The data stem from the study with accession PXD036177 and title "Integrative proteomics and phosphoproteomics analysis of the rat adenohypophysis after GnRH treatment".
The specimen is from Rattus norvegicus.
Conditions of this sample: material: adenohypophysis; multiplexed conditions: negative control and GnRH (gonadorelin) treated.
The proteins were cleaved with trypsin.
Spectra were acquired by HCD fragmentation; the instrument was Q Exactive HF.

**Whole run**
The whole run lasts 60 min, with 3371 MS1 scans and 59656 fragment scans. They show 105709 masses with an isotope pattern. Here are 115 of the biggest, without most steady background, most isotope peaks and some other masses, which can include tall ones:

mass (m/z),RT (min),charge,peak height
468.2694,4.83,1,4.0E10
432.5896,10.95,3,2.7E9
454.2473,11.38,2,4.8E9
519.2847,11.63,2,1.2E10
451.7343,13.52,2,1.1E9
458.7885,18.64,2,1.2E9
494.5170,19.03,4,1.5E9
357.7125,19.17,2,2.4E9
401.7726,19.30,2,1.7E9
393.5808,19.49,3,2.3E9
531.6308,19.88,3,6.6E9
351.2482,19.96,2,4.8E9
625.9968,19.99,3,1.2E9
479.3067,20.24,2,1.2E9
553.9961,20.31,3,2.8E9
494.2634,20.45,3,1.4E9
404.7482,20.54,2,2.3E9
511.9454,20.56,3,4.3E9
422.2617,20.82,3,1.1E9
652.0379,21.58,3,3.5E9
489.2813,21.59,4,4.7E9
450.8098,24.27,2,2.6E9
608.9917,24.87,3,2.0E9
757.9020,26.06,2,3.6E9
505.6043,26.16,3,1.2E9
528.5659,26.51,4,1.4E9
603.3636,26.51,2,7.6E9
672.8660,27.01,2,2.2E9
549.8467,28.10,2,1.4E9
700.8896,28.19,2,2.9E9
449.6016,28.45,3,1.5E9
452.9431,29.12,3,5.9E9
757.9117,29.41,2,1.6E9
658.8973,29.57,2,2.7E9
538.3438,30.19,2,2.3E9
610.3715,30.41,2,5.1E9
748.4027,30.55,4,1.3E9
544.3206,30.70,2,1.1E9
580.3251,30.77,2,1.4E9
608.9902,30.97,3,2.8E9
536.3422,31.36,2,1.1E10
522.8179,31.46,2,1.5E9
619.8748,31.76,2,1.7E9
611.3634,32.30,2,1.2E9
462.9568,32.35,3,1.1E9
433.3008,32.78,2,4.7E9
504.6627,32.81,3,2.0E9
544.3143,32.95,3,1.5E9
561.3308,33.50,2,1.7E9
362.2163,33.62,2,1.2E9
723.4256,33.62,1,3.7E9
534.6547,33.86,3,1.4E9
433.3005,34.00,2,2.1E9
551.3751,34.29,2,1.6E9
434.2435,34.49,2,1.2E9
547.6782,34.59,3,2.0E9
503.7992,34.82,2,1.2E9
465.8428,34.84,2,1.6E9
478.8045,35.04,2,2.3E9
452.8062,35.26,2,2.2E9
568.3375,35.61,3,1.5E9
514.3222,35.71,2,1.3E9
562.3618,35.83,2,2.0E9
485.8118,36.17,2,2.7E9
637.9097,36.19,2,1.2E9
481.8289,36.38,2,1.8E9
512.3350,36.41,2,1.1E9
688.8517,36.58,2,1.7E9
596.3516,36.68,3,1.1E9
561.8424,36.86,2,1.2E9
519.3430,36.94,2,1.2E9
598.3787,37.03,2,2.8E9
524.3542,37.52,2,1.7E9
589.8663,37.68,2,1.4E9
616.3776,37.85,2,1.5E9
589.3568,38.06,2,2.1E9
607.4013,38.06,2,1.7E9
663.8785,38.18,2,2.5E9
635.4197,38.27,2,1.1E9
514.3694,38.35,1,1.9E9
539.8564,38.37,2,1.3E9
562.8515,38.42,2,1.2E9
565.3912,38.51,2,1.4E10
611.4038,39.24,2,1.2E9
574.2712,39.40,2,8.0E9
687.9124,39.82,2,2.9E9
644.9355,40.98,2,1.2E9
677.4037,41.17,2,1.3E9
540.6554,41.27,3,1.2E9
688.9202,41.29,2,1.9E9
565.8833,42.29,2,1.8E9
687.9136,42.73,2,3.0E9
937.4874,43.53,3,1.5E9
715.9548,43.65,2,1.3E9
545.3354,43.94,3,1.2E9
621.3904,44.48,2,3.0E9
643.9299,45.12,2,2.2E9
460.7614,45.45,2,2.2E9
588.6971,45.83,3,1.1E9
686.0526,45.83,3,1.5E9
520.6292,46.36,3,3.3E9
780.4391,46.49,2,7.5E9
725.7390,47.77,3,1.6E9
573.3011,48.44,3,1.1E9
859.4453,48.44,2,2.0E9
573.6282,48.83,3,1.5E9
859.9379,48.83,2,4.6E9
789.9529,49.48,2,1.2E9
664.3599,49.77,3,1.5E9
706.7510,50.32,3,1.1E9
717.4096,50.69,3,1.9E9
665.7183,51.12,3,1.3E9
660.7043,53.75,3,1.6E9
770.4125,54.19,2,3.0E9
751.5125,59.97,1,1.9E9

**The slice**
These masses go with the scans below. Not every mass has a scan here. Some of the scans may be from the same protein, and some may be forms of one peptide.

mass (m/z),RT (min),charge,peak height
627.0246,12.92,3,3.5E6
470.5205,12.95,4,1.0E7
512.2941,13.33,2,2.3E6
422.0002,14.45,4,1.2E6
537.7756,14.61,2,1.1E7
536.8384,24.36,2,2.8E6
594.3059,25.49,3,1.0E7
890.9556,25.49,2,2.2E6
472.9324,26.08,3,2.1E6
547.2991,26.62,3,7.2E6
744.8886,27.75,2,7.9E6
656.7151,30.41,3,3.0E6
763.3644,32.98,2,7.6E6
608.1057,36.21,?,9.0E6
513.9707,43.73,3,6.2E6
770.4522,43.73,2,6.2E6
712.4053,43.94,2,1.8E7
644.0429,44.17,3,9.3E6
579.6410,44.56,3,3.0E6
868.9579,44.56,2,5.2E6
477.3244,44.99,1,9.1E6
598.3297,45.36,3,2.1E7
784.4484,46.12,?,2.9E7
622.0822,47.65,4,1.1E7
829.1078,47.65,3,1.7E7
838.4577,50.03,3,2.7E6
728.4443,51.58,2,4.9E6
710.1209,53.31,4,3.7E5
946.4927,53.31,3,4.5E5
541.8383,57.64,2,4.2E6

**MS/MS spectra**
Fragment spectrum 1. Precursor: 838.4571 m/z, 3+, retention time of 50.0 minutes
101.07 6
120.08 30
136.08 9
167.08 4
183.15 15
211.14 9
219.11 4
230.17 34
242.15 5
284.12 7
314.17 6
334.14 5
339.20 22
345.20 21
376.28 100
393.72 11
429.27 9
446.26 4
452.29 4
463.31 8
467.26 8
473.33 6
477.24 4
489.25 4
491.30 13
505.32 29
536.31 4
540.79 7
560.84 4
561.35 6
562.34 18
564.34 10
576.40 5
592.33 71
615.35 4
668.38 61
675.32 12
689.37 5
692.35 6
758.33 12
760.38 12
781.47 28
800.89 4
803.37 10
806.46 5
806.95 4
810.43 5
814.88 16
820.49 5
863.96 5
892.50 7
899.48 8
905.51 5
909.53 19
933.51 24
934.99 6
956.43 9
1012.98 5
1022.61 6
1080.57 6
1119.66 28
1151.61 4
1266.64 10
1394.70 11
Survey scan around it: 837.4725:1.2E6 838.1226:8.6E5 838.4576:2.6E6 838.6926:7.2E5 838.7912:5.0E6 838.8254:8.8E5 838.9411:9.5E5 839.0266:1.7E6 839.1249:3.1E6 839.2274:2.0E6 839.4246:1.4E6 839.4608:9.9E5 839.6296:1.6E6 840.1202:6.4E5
Ions assigned: y1 +K(+229.16) at 376.28, y2 +E at 505.32, y3 +Y at 668.38, y4 +I at 781.47, y5 +Q at 909.53, y6 +I at 1022.61, y7 +P at 1119.66, b3 +(+229.16)-AAG at 429.27, b4 +Y at 592.33, b7 +PPF at 933.51, b8 +F at 1080.57, b9 +A at 1151.61, b10 +D at 1266.64, b11 +Q at 1394.70, y5-NH3 at 892.50, y5-H2O++ at 446.26, y8-H2O++ at 615.35, a4 at 564.34, a7 at 905.51, PI-CO internal at 183.15, PI internal at 211.14, FA internal at 219.11, IQ internal at 242.15, FAD internal at 334.14, QPI internal at 339.20, PIQI internal at 452.29, PPFF internal at 489.25, PPFFAD internal at 675.32, immonium Q at 101.07, immonium F at 120.08, immonium Y at 136.08, intact tag at 230.17
ID: (+229.16)-AAGYPPFFADQPIQIYEK(+229.16)
Confidence: very strong

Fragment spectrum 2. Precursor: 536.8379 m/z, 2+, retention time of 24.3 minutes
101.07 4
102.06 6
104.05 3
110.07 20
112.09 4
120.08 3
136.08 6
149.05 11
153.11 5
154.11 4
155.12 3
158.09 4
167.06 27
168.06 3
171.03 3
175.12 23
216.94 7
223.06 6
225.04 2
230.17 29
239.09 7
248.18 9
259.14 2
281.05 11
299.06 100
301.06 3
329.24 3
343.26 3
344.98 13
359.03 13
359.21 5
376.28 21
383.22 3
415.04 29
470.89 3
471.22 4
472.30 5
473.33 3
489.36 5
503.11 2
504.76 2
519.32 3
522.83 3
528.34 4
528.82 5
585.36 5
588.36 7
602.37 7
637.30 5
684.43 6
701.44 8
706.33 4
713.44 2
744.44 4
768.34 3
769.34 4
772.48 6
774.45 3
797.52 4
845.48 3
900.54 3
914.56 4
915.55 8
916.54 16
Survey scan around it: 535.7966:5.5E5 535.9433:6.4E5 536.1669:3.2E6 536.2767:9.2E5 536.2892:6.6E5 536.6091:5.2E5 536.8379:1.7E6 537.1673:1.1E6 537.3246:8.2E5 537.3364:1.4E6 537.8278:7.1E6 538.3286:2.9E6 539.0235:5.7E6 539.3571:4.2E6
Ions assigned: y1 +R at 175.12, y6 at 744.44, b1 +(+229.16)-V at 329.24, b3 +QQ at 585.36, b4 +V at 684.43, b5 +L at 797.52, y1-NH3 at 158.09, y2-NH3 at 259.14, immonium Q at 101.07, immonium R-NH3 at 112.09, intact tag at 230.17
ID: (+229.16)-VQQVLTR
Confidence: strong

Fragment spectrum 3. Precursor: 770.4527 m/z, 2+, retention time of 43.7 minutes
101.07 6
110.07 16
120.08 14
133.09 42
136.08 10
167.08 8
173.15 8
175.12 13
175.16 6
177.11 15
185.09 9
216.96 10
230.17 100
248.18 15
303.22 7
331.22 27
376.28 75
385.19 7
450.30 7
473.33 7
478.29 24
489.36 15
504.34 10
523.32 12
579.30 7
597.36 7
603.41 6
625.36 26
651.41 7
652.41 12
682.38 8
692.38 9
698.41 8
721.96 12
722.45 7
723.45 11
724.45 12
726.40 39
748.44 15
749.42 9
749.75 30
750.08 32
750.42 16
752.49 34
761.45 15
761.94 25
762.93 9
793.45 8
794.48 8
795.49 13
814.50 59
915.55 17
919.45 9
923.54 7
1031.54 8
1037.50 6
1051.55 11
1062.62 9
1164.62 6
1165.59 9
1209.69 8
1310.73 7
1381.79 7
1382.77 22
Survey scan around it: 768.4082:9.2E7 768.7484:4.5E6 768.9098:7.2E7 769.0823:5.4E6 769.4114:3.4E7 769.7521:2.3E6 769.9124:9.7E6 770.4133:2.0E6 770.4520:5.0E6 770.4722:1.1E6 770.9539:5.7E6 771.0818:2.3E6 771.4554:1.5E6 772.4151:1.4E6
Ions assigned: y1 +K(+229.16) at 376.28, y2 +I at 489.36, y3 +N at 603.41, y5 +PN at 814.50, y6 +T at 915.55, y7 +F at 1062.62, y8 +F at 1209.69, b1 +(+229.16)-T at 331.22, b2 +F at 478.29, b3 +F at 625.36, b4 +T at 726.40, b7 +PNN at 1051.55, b8 +I at 1164.62, a1 at 303.22, a2 at 450.30, a3 at 597.36, a4 at 698.41, p-H2O++ at 761.45, p-NH3++ at 761.94, immonium F at 120.08, intact tag at 230.17
ID: (+229.16)-TFFTPNNIK(+229.16)
Confidence: very strong

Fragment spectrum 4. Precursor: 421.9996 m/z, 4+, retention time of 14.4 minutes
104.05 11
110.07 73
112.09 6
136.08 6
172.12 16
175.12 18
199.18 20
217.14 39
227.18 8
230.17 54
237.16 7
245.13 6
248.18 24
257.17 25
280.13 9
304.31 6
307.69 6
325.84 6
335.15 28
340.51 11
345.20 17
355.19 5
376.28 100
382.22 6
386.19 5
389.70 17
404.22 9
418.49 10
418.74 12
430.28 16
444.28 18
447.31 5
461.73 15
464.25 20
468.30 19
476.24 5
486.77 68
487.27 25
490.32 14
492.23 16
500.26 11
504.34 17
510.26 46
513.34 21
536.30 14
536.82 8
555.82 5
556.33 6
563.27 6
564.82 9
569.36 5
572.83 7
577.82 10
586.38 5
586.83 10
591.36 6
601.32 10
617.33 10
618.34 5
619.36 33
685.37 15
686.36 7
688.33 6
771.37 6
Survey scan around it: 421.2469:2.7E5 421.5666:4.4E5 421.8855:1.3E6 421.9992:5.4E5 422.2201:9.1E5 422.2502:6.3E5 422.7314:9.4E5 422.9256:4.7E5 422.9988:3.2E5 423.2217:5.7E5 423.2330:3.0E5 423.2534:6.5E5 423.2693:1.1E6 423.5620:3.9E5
Ions assigned: y1 +K(+229.16) at 376.28, y2 +H at 513.34, y2++ at 257.17, y3++ +T at 307.69, b2 +(+229.16)-TV at 430.28, b7++ at 486.77, b8++ +V at 536.30, b9++ +T at 586.83, b3-NH3 at 569.36, b9-H2O++ at 577.82, immonium H at 110.07, immonium R-NH3 at 112.09, intact tag at 230.17
ID: (+229.16)-TVRPSSDVTHK(+229.16)
Confidence: very strong

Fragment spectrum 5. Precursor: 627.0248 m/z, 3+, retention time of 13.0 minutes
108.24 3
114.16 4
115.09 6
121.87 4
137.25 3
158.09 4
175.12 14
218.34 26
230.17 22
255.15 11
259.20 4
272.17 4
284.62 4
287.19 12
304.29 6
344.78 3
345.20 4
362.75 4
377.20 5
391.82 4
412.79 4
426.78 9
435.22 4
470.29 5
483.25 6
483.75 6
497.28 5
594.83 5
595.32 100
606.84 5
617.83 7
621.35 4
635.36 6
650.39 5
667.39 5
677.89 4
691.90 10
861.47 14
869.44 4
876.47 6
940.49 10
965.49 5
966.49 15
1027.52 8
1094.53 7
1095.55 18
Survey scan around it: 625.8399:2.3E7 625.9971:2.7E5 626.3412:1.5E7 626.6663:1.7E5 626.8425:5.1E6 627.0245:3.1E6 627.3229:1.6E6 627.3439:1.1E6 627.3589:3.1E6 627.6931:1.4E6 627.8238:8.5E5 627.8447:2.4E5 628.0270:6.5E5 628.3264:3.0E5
Ions assigned: y1 +R at 175.12, y2 +P at 272.17, y4 +PQ at 497.28, y6 +GL at 667.39, y9 +SGE at 940.49, y10 +S at 1027.52, b2++ +(+229.16)-K(+229.16)H at 362.75, b3++ +Q at 426.78, b4++ +S at 470.29, b7++ +SGE at 606.84, b8++ +G at 635.36, b9++ +L at 691.90, y1-NH3 at 158.09, y2-NH3 at 255.15, p-NH3+++ at 621.35, intact tag at 230.17
ID: (+229.16)-K(+229.16)HQSSGEGLPQPR
Confidence: very strong

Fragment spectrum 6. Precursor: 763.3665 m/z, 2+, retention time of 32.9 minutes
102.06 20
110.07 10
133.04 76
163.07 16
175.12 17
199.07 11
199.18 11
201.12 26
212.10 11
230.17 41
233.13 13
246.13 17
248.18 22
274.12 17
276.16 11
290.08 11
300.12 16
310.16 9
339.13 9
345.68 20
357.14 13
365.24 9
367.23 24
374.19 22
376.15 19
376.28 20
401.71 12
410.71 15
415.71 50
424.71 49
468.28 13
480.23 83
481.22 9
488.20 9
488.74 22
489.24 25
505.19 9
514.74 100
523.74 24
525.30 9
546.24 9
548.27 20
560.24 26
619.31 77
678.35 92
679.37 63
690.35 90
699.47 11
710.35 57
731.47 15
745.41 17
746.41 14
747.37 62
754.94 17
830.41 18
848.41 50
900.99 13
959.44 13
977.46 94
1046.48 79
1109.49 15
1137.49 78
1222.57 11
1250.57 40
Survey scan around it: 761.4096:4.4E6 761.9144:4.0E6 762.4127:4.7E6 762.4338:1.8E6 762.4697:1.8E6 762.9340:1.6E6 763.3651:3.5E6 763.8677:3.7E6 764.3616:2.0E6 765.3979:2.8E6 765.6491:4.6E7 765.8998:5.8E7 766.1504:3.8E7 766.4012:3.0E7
Ions assigned: y2 +SG at 163.07, y3 +I at 276.16, b3 +(+229.16)-SC(+57.02)A at 548.27, b4 +A at 619.31, b5 +A at 690.35, b6 +G at 747.37, b7 +T at 848.41, b8 +E at 977.46, b9 +C(+57.02) at 1137.49, b10 +L at 1250.57, b7-H2O at 830.41, b8-H2O at 959.44, a9 at 1109.49, a10 at 1222.57, immonium E at 102.06, immonium C(cam) at 133.04, intact tag at 230.17
ID: (+229.16)-SC(+57.02)AAAGTEC(+57.02)LISG
Confidence: very strong

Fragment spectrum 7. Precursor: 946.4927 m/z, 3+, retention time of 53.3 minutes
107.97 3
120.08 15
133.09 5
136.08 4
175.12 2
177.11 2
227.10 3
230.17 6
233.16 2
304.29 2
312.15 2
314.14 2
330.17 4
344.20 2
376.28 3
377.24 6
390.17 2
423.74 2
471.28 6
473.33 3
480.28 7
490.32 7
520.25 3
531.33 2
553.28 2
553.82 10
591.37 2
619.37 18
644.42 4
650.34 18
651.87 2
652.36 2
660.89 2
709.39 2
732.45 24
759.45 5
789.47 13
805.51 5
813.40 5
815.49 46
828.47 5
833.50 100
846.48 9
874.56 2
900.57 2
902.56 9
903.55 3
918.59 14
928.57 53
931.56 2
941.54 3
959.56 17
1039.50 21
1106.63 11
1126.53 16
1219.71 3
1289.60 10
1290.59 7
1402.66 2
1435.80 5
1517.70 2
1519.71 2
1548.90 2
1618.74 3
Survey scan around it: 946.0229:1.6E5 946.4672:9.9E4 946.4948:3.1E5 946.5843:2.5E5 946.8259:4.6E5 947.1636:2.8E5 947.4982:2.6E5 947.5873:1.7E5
Ions assigned: y1 +R at 175.12, y5 at 553.28, y6 +P at 650.34, y7 +Y at 813.40, y9 +PE at 1039.50, y9++ at 520.25, y10 +S at 1126.53, y11 +Y at 1289.60, y12 +L at 1402.66, y13 +D at 1517.70, y14 +T at 1618.74, b3 +(+229.16)-STL at 531.33, b4 +I at 644.42, b5 +N(+0.98) at 759.45, b6 +S at 846.48, b7 +L at 959.56, b8 +F at 1106.63, b9 +L at 1219.71, b11 +TD at 1435.80, b12 +L at 1548.90, b6-H2O at 828.47, b7-H2O at 941.54, a7 at 931.56, LTD-H2O internal at 312.15, SPE internal at 314.14, LTD internal at 330.17, PEY internal at 390.17, immonium F at 120.08, immonium Y at 136.08, intact tag at 230.17
ID: (+229.16)-STLIN(+0.98)SLFLTDLYSPEYPGPSHR
Confidence: very strong

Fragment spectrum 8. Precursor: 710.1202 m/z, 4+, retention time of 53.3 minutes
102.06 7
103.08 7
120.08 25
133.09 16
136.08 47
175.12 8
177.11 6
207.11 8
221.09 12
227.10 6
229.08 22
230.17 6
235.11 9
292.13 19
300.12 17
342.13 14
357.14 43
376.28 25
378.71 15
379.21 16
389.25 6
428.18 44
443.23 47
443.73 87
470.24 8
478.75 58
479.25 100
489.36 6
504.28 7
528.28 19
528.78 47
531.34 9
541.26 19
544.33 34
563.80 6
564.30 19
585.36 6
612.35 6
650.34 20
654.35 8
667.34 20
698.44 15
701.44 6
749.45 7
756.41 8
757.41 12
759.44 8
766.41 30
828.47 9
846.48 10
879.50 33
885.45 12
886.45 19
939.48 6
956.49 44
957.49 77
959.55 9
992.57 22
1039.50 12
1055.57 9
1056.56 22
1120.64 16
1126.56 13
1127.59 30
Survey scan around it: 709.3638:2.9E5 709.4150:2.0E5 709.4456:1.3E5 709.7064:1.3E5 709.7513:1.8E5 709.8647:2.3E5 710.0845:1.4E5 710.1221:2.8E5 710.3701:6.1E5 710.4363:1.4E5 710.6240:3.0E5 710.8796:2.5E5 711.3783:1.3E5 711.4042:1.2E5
The same neutral mass and time as scan 7, whose b3, b5, b6, b7, y6 and y9 recur. So this is probably the same peptide, though this scan can't settle it alone.
Ions assigned: none made
ID: unknown

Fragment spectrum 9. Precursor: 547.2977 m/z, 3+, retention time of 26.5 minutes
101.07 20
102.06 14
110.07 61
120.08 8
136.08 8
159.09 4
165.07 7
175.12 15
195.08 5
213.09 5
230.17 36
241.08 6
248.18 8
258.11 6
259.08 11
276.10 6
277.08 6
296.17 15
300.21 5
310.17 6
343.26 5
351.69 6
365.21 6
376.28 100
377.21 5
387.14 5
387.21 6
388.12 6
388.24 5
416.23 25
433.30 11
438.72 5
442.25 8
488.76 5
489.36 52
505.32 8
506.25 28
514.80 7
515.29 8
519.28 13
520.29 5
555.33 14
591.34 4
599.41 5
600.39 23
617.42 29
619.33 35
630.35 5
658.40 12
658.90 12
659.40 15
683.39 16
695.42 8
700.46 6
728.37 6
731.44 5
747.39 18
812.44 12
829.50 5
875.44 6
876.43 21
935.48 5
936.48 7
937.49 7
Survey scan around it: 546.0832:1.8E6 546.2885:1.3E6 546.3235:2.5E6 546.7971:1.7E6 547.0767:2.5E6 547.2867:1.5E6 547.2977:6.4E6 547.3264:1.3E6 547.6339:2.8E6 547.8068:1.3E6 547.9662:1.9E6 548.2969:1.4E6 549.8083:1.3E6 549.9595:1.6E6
Ions assigned: y1 +K(+229.16) at 376.28, y2 +L at 489.36, y3 +Q at 617.42, b1 +(+229.16)-M(+15.99) at 377.21, b2 +E at 506.25, b3 +L at 619.33, b4 +Q at 747.39, b5 +E at 876.43, y3-H2O at 599.41, y3-NH3 at 600.39, y4-CH4SO at 700.46, y5-CH4SO at 829.50, b2-CH4SO at 442.25, b3-CH4SO at 555.33, b4-CH4SO at 683.39, b5-CH4SO at 812.44, a3 at 591.34, immonium Q at 101.07, immonium E at 102.06, intact tag at 230.17
ID: (+229.16)-M(+15.99)ELQEM(+15.99)QLK(+229.16)
Confidence: weak
Other candidates: (+229.16)-M(+15.99)EIQEM(+15.99)QLK(+229.16) - weak
Mass alone cannot separate the I and L versions.

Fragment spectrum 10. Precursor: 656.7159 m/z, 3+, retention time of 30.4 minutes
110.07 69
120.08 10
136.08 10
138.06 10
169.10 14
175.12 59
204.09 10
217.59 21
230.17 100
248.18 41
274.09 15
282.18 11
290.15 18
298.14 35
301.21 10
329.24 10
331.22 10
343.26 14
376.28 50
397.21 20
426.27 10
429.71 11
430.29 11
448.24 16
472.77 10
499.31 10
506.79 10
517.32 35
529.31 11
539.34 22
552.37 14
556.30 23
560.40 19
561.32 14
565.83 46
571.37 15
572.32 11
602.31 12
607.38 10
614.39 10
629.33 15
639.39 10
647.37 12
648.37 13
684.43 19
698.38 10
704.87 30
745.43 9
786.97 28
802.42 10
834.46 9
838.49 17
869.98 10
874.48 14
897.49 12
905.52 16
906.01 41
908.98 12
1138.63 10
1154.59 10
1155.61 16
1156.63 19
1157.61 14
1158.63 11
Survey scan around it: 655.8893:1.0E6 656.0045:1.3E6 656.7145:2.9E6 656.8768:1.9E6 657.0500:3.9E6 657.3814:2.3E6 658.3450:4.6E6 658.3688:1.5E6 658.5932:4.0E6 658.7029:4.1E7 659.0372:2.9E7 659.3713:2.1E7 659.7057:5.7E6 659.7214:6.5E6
Ions assigned: y1 +K(+229.16) at 376.28, y3 +LA at 560.40, y5 +YD at 838.49, y10++ at 834.46, b1 +(+229.16)-A at 301.21, b3 +VE at 529.31, b6++ +K(+229.16)ED at 565.83, b7++ +Y at 647.37, b8++ +D at 704.87, y2-NH3 at 430.29, b5-H2O++ at 499.31, immonium Y at 136.08, intact tag at 230.17
ID: (+229.16)-AVEK(+229.16)EDYDLAK(+229.16)
Confidence: very strong

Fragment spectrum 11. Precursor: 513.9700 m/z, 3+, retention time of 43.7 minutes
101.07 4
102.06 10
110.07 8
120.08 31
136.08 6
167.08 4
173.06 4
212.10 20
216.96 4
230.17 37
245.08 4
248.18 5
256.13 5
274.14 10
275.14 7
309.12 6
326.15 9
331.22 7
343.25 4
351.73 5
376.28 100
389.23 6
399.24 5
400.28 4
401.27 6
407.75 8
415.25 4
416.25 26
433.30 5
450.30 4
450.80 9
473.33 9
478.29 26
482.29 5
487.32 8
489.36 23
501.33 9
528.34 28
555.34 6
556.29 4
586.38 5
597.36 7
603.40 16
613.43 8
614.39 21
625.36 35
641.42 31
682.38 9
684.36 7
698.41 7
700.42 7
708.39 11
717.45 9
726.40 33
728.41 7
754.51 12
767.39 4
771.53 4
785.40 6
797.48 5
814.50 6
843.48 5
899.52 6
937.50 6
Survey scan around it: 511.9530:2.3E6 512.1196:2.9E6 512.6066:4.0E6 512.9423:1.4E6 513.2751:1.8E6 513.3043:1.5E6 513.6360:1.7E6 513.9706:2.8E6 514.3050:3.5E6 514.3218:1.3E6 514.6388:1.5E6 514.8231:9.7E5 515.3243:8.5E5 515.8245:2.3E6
The same neutral mass as scan 3, in a different charge state and at about the same time. Shared peaks include scan 3's b1, b2, b3, b4, y1, y2, y3 and y5.
Ions assigned: y1 +K(+229.16) at 376.28, y2 +I at 489.36, y3 +N at 603.40, y4 +N at 717.45, y5 +P at 814.50, y5++ at 407.75, b1 +(+229.16)-T at 331.22, b2 +F at 478.29, b3 +F at 625.36, b4 +T at 726.40, b6 +PN at 937.50, y3-NH3 at 586.38, y4-NH3 at 700.42, y5-NH3 at 797.48, y5-NH3++ at 399.24, b4-H2O at 708.39, a3 at 597.36, a4 at 698.41, PN internal at 212.10, PNN internal at 326.15, immonium F at 120.08, intact tag at 230.17
ID: (+229.16)-TFFTPNNIK(+229.16)
Confidence: very strong

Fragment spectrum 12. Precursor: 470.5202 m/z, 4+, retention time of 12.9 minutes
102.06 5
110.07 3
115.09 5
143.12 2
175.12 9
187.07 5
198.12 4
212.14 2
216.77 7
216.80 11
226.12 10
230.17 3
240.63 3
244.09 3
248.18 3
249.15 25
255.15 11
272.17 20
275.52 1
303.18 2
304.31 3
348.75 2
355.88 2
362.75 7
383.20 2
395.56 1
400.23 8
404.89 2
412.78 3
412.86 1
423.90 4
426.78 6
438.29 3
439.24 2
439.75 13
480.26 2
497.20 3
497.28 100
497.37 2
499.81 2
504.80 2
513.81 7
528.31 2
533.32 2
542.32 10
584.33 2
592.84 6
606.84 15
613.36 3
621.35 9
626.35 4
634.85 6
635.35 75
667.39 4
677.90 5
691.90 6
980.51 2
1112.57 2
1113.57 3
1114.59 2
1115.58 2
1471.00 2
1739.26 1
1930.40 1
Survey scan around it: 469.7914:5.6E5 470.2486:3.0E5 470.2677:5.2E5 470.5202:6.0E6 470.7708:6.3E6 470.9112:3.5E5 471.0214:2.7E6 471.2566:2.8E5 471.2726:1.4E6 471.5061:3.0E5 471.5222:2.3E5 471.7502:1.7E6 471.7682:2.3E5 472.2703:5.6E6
Same neutral mass as scan 5, at another charge and at about the same time. Shared peaks include that scan's b3++, b7++, b8++, b9++, y1, y2, y4 and y6.
Ions assigned: y1 +R at 175.12, y2 +P at 272.17, y3 +Q at 400.23, y4 +P at 497.28, y4++ at 249.15, y6 +GL at 667.39, b2++ +(+229.16)-K(+229.16)H at 362.75, b3++ +Q at 426.78, b5++ +SS at 513.81, b6++ +G at 542.32, b7++ +E at 606.84, b7+++ at 404.89, b8++ +G at 635.35, b8+++ at 423.90, b9++ +L at 691.90, y2-NH3 at 255.15, y3-NH3 at 383.20, y4-NH3 at 480.26, y4-NH3++ at 240.63, b5-H2O++ at 504.80, b6-H2O++ at 533.32, b8-H2O++ at 626.35, GE internal at 187.07, PQ-CO internal at 198.12, PQ internal at 226.12, GEG internal at 244.09, immonium E at 102.06, immonium H at 110.07, intact tag at 230.17
ID: (+229.16)-K(+229.16)HQSSGEGLPQPR
Confidence: very strong

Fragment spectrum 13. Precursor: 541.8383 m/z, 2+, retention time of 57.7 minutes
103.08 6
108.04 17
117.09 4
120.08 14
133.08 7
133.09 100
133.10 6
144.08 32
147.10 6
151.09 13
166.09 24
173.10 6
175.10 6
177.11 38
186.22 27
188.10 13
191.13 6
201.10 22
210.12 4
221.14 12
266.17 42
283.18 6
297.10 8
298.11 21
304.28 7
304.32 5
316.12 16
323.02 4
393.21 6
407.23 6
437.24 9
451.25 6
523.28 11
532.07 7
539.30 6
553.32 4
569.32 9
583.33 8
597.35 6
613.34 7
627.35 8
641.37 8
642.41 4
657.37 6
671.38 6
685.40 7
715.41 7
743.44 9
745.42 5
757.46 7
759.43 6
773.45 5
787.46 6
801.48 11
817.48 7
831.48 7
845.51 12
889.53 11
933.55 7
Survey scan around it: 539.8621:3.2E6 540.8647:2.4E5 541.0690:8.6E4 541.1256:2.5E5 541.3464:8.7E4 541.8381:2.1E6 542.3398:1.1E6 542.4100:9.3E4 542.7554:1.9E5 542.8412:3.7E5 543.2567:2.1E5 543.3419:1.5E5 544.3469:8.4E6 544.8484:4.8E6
Ions assigned: none made
ID: no confident match

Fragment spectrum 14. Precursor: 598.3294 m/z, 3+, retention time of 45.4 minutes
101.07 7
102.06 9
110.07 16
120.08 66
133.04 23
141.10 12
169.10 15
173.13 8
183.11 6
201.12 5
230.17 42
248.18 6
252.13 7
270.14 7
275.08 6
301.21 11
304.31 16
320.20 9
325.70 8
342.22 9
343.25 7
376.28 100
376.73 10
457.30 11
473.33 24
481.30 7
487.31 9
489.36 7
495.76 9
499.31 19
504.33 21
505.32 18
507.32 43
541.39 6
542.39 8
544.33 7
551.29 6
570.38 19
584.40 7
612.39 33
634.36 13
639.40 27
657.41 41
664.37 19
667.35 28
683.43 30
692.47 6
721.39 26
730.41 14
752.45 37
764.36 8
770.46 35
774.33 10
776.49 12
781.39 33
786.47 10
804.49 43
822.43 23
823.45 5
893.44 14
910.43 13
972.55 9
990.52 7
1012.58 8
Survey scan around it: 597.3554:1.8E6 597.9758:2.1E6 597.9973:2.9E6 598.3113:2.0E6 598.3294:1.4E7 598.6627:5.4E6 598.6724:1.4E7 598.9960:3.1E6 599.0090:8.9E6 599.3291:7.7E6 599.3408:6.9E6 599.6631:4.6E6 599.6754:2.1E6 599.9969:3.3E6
Ions assigned: y1 +K(+229.16) at 376.28, y2 +M at 507.32, y3 +C(+57.02) at 667.35, y4 +N at 781.39, y5 +E at 910.43, b1 +(+229.16)-A at 301.21, b3 +PT at 499.31, b4 +L at 612.39, b5 +A at 683.43, b6 +S at 770.46, b8 +LE at 1012.58, y4-NH3 at 764.36, b3-H2O at 481.30, b6-H2O at 752.45, a4 at 584.40, immonium E at 102.06, immonium C(cam) at 133.04, intact tag at 230.17
ID: (+229.16)-APTLASLENC(+57.02)MK(+229.16)
Confidence: very strong

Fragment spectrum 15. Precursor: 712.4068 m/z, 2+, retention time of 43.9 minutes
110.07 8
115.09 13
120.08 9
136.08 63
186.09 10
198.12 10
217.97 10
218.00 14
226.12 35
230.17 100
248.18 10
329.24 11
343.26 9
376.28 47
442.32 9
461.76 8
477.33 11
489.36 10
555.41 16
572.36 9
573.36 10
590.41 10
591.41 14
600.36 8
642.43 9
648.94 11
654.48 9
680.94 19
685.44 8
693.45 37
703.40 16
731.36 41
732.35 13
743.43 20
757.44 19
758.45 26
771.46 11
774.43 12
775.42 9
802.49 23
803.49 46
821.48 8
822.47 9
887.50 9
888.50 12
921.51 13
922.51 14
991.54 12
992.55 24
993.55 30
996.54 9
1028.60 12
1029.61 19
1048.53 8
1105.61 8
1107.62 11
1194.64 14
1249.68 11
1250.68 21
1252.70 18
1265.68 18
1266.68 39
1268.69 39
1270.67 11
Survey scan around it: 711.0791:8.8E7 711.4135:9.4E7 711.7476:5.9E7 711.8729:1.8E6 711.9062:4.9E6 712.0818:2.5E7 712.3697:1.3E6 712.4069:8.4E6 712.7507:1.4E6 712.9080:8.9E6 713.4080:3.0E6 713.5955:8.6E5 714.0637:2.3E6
Ions assigned: y1 +K(+229.16) at 376.28, y2 +L at 489.36, y4 +GF at 693.45, y7 +GMD at 996.54, b5 at 731.36, b8 +GFL at 1048.53, y6-H2O at 921.51, p-H2O++ at 703.40, immonium F at 120.08, intact tag at 230.17, y6-H2O iso1 at 922.51
ID: (+229.16)-PTGMDGFLK(+229.16)
Confidence: very strong

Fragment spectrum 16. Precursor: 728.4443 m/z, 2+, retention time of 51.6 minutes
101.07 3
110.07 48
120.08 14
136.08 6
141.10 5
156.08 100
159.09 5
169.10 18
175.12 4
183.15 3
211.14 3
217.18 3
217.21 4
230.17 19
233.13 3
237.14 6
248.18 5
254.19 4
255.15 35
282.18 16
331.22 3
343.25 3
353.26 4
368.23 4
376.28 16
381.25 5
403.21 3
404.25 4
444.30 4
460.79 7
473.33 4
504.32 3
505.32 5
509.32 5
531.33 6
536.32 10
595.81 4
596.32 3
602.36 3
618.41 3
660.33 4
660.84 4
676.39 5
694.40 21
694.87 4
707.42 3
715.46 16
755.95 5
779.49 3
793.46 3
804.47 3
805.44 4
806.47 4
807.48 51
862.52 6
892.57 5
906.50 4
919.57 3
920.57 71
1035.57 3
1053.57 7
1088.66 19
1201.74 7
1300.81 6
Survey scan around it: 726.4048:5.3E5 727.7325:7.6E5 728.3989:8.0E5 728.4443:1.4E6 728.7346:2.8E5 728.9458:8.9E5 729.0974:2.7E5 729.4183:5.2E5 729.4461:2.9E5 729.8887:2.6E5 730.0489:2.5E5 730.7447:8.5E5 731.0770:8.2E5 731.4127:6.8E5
Ions assigned: y1 +H at 156.08, y2 +V at 255.15, y3 +I at 368.23, y5 +PA at 536.32, b1 +(+229.16)-T at 331.22, b2 +L at 444.30, b3 +S at 531.33, b4 +Y at 694.40, b5 +L at 807.48, b6 +L at 920.57, b8 +PA at 1088.66, b9 +I at 1201.74, b10 +V at 1300.81, y2-H2O at 237.14, b4-H2O at 676.39, PA-CO internal at 141.10, PA internal at 169.10, LP-CO internal at 183.15, LP internal at 211.14, LPA internal at 282.18, PAIV internal at 381.25, immonium H at 110.07, immonium Y at 136.08, intact tag at 230.17
ID: (+229.16)-TLSYLLPAIVH
Confidence: very strong

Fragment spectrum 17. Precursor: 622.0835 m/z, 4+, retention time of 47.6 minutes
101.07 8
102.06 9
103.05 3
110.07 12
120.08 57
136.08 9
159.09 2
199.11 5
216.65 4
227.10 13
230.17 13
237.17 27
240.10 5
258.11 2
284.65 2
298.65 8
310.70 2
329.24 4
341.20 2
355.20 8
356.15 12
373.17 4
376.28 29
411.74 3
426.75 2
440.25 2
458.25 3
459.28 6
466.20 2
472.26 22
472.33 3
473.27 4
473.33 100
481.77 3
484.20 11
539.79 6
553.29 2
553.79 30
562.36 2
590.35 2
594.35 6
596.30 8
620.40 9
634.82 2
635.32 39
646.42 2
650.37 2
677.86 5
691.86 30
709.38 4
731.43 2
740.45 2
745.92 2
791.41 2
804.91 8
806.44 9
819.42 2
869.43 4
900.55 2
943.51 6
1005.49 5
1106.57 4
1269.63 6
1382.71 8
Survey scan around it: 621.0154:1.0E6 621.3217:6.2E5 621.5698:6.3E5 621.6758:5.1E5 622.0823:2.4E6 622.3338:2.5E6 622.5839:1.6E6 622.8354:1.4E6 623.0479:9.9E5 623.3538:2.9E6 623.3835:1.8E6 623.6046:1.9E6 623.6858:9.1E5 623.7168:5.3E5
Ions assigned: y1 +K(+229.16) at 376.28, y2 +P at 473.33, y2++ at 237.17, y3 +F at 620.40, y3++ at 310.70, b1 +(+229.16)-V at 329.24, b4 +LGF at 646.42, b5 +C(+57.02) at 806.44, b6 +H at 943.51, b6++ at 472.26, b7 +Y at 1106.57, b7++ at 553.79, b8 +Y at 1269.63, b8++ at 635.32, b9 +L at 1382.71, b9++ at 691.86, b11++ +PE at 804.91, b12++ +E at 869.43, y4-NH3 at 731.43, PE-CO internal at 199.11, PE internal at 227.10, EQ-H2O internal at 240.10, EQ internal at 258.11, PEE internal at 356.15, PEEQ internal at 484.20, immonium Q at 101.07, immonium E at 102.06, immonium H at 110.07, immonium F at 120.08, immonium Y at 136.08, intact tag at 230.17
ID: (+229.16)-VLGFC(+57.02)HYYLPEEQFPK(+229.16)
Confidence: very strong

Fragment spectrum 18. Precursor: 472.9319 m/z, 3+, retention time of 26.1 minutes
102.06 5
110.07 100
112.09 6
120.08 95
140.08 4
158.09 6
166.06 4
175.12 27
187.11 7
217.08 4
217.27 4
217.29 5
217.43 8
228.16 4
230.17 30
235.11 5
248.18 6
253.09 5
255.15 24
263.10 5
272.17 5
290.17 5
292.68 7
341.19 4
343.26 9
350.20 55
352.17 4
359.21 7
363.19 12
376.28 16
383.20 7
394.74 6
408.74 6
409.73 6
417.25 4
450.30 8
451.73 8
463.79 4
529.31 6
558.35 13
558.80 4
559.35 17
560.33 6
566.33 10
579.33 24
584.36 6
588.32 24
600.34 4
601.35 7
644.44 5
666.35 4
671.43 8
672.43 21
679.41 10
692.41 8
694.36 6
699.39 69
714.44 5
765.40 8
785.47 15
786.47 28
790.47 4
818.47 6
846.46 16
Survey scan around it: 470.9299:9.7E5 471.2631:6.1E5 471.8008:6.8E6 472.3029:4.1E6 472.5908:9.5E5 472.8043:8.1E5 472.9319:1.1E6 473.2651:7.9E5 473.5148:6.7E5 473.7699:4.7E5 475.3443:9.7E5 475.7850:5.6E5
Ions assigned: y1 +R at 175.12, y5 at 579.33, y6 +L at 692.41, b4 at 588.32, b5++ +H at 363.19, y1-NH3 at 158.09, immonium E at 102.06, immonium H at 110.07, immonium R-NH3 at 112.09, immonium F at 120.08, intact tag at 230.17
ID: (+229.16)-TAGEHLGVTFR
Confidence: strong

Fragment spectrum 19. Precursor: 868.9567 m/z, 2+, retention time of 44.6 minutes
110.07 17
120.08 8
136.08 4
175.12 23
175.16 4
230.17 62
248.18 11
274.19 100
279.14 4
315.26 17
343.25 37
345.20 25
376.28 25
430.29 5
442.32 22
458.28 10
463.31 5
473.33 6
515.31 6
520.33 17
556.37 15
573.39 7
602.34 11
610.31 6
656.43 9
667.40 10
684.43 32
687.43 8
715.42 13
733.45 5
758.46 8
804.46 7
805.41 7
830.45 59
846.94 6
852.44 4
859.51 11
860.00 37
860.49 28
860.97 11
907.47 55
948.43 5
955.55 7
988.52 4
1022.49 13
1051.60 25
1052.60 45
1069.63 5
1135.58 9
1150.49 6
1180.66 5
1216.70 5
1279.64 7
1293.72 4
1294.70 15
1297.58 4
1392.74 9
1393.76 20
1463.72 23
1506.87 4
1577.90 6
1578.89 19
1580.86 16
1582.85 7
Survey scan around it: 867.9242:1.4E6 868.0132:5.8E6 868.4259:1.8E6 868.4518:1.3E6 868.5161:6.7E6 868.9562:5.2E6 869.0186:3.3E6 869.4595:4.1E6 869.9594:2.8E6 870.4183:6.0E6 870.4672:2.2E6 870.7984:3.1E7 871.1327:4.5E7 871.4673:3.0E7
Ions assigned: y1 +R at 175.12, y2 +V at 274.19, y8 at 907.47, y9 +N(+0.98) at 1022.49, y12 +GSL at 1279.64, b1 +(+229.16)-D at 345.20, b2 +L at 458.28, b3 +G at 515.31, b4 +S at 602.34, b5 +L at 715.42, b6 +N(+0.98) at 830.45, b8 +GT at 988.52, b9 +F at 1135.58, b12 +VND at 1463.72, a2 at 430.29, immonium F at 120.08, intact tag at 230.17
ID: (+229.16)-DLGSLN(+0.98)GTFVNDVR
Confidence: very strong

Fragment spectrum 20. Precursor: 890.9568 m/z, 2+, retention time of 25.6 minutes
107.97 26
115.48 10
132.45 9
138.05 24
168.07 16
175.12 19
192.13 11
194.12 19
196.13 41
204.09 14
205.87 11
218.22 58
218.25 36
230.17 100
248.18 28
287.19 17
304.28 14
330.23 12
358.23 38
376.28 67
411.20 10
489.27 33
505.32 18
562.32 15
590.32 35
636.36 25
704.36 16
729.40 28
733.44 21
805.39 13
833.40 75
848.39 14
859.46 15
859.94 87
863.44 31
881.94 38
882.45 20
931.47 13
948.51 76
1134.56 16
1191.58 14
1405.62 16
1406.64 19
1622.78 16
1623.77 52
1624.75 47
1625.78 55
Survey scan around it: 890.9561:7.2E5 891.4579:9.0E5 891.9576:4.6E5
Ions assigned: y1 +K(+229.16) at 376.28, y2 +E at 505.32, y3 +M at 636.36, y6 +PSQ at 948.51, y8 +GE at 1134.56, y9 +G at 1191.58, b1 +(+229.16)-G at 287.19, b2 +A at 358.23, b3 +M at 489.27, b4 +T at 590.32, b6 +GG at 704.36, b7 +E at 833.40, b12 at 1405.62, y6-NH3 at 931.47, y11-NH3 at 1406.64, a2 at 330.23, a4 at 562.32, p-H2O++ at 881.94, intact tag at 230.17
ID: (+229.16)-GAMTGGEPSQMEK(+229.16)
Confidence: very strong

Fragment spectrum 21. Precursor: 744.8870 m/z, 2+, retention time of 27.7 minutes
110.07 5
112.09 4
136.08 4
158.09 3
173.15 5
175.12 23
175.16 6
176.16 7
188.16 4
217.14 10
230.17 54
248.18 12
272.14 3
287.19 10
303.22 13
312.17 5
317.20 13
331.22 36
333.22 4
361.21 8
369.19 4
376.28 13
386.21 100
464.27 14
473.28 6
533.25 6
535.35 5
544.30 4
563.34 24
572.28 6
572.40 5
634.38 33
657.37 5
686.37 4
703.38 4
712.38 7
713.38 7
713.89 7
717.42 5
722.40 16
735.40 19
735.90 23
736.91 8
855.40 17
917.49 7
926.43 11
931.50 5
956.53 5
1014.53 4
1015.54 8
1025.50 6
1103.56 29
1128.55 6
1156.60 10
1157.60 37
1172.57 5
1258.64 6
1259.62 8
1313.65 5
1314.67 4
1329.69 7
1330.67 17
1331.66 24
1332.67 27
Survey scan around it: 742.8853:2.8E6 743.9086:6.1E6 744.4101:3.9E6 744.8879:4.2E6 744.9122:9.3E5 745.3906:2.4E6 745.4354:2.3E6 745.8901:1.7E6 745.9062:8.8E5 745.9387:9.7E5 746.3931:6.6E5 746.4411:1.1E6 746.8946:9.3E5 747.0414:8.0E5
Ions assigned: y1 +R at 175.12, y4 +GPG at 386.21, y6 +AD at 572.28, y9 +PGE at 855.40, y10 +A at 926.43, y11 +V at 1025.50, y12 +F at 1172.57, b1 +(+229.16)-S at 317.20, b2 +F at 464.27, b3 +V at 563.34, b4 +A at 634.38, b7 +PGE at 917.49, b9 +AD at 1103.56, y1-NH3 at 158.09, y3-NH3 at 312.17, y4-NH3 at 369.19, a3 at 535.35, immonium R-NH3 at 112.09, intact tag at 230.17
ID: (+229.16)-SFVAPGEADGPGR
Confidence: very strong
Further peaks fit a co-eluting peptide: (+229.16)-TPEQVTEIANR, 2+, precursor 743.91. Ions: y4 at 473.28, y6 at 703.38, b7 at 1014.53, y10 at 1156.60

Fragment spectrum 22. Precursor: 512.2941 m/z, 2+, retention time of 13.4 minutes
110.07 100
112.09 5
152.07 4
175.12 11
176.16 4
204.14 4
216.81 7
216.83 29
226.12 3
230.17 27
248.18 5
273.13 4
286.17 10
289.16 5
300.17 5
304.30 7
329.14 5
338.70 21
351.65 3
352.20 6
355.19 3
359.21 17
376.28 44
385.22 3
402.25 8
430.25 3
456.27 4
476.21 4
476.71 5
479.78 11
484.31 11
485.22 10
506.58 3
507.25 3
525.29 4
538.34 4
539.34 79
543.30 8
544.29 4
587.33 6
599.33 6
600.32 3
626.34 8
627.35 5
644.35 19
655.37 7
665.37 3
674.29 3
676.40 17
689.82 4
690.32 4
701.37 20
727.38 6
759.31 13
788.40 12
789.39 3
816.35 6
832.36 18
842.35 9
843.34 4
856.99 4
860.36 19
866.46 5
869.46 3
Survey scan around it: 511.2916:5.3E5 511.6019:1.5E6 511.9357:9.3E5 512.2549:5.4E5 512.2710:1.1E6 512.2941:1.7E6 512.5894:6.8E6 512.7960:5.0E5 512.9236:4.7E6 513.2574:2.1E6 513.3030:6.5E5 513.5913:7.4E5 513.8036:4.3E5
Ions assigned: y1 +R at 175.12, y6 at 665.37, b1 +(+229.16)-E at 359.21, b2 +A at 430.25, b4 +PQ at 655.37, y3-NH3 at 352.20, immonium R-NH3 at 112.09, intact tag at 230.17
ID: (+229.16)-EAPQPPR
Confidence: strong
Further peaks fit a co-eluting peptide: (+229.16)-EPSTTSGGGQLNR, 3+, precursor 511.60. Ions: y2 at 289.16, y3 at 402.25, b3 at 543.30, y5 at 587.33, b4 at 644.35, y7 at 701.37

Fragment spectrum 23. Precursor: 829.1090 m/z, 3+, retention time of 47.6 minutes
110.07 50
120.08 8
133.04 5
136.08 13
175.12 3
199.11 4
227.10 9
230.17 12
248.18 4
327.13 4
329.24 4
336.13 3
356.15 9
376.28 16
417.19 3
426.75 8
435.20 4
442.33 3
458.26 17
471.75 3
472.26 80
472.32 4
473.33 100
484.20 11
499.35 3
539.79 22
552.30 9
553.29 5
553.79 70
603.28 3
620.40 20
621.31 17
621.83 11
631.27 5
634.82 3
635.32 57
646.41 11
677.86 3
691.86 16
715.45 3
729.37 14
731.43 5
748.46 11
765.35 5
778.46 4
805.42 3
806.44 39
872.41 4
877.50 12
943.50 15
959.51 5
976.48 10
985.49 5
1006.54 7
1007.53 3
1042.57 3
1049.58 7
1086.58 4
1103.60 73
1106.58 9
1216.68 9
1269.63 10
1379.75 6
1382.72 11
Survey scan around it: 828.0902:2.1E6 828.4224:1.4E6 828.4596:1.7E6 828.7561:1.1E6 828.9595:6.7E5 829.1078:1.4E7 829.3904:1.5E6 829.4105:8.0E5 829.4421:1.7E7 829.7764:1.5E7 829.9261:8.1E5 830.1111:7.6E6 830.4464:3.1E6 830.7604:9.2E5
Same neutral mass as scan 17, at another charge and at about the same time. Shared peaks include that scan's b7++, b8, b8++, b9, b9++, y1, y2 and y3.
Ions assigned: y1 +K(+229.16) at 376.28, y2 +P at 473.33, y3 +F at 620.40, y4 +Q at 748.46, y5 +E at 877.50, y6 +E at 1006.54, y7 +P at 1103.60, y7++ at 552.30, y8 +L at 1216.68, y9 +Y at 1379.75, b1 +(+229.16)-V at 329.24, b2 +L at 442.33, b3 +G at 499.35, b4 +F at 646.41, b5 +C(+57.02) at 806.44, b6 +H at 943.50, b6++ at 472.26, b7 +Y at 1106.58, b7++ at 553.79, b8 +Y at 1269.63, b8++ at 635.32, b9 +L at 1382.72, b9++ at 691.86, y4-NH3 at 731.43, y7-NH3 at 1086.58, PE-CO internal at 199.11, PE internal at 227.10, YY internal at 327.13, PEE internal at 356.15, PEEQ internal at 484.20, PEEQF internal at 631.27, immonium H at 110.07, immonium F at 120.08, immonium C(cam) at 133.04, immonium Y at 136.08, intact tag at 230.17
ID: (+229.16)-VLGFC(+57.02)HYYLPEEQFPK(+229.16)
Confidence: very strong

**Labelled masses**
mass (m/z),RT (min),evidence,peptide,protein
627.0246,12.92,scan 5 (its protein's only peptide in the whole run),(+229.16)-K(+229.16)HQSSGEGLPQPR,Npdc1 (rests on one peptide)
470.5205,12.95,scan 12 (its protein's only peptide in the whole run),(+229.16)-K(+229.16)HQSSGEGLPQPR,Npdc1 (rests on one peptide)
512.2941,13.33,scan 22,(+229.16)-EAPQPPR,Cep170b
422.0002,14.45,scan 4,(+229.16)-TVRPSSDVTHK(+229.16),Ndufs3
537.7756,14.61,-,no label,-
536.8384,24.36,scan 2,(+229.16)-VQQVLTR,Cep170b
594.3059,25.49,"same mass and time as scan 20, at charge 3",(+229.16)-GAMTGGEPSQMEK(+229.16),Map7d2
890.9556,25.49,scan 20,(+229.16)-GAMTGGEPSQMEK(+229.16),Map7d2
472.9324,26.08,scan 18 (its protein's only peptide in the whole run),(+229.16)-TAGEHLGVTFR,Mpp2 (rests on one peptide)
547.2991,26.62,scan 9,(+229.16)-M(+15.99)ELQEM(+15.99)QLK(+229.16) (I or L uncertain),Tpm2 (or a close relative)
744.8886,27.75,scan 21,(+229.16)-SFVAPGEADGPGR,Cep170b
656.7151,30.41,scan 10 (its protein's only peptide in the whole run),(+229.16)-AVEK(+229.16)EDYDLAK(+229.16),Cep104 (rests on one peptide)
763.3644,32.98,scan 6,(+229.16)-SC(+57.02)AAAGTEC(+57.02)LISG,"Trypsin (P00761) of Sus scrofa, a contaminant"
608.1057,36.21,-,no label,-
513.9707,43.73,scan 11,(+229.16)-TFFTPNNIK(+229.16),Ddx5
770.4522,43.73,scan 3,(+229.16)-TFFTPNNIK(+229.16),Ddx5
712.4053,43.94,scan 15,(+229.16)-PTGMDGFLK(+229.16),Map7d2
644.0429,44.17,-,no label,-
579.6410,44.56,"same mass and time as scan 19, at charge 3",(+229.16)-DLGSLN(+0.98)GTFVNDVR,Cep170b
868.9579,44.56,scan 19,(+229.16)-DLGSLN(+0.98)GTFVNDVR,Cep170b
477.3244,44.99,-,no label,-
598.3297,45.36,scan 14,(+229.16)-APTLASLENC(+57.02)MK(+229.16),Sec63
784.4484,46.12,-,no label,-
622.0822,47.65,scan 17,(+229.16)-VLGFC(+57.02)HYYLPEEQFPK(+229.16),Atp1a3
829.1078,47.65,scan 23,(+229.16)-VLGFC(+57.02)HYYLPEEQFPK(+229.16),Atp1a3
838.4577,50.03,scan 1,(+229.16)-AAGYPPFFADQPIQIYEK(+229.16),Prkaca (or a close relative)
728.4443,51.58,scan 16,(+229.16)-TLSYLLPAIVH,Ddx5
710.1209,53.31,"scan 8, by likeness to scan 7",(+229.16)-STLIN(+0.98)SLFLTDLYSPEYPGPSHR,Septin7
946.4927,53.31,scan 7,(+229.16)-STLIN(+0.98)SLFLTDLYSPEYPGPSHR,Septin7
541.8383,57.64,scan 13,no label,-

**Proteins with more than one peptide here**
- Scans 2, 19, 21 and 22: 4 peptides of Centrosomal protein 170B (Cep170b, D4A1G8). These scans cover residues 59-72, 232-238, 802-814 and 1092-1098 of its 1575 residues.
- Scans 3, 11 and 16: 2 peptides of Probable ATP-dependent RNA helicase DDX5 (Ddx5, A0A8I6G4Y3). These scans cover residues 147-157 and 445-453 of its 617 residues.
- Scans 15 and 20: 2 peptides of MAP7 domain-containing protein 2 (Map7d2, D4A4L4). These scans cover residues 46-54 and 270-282 of its 763 residues.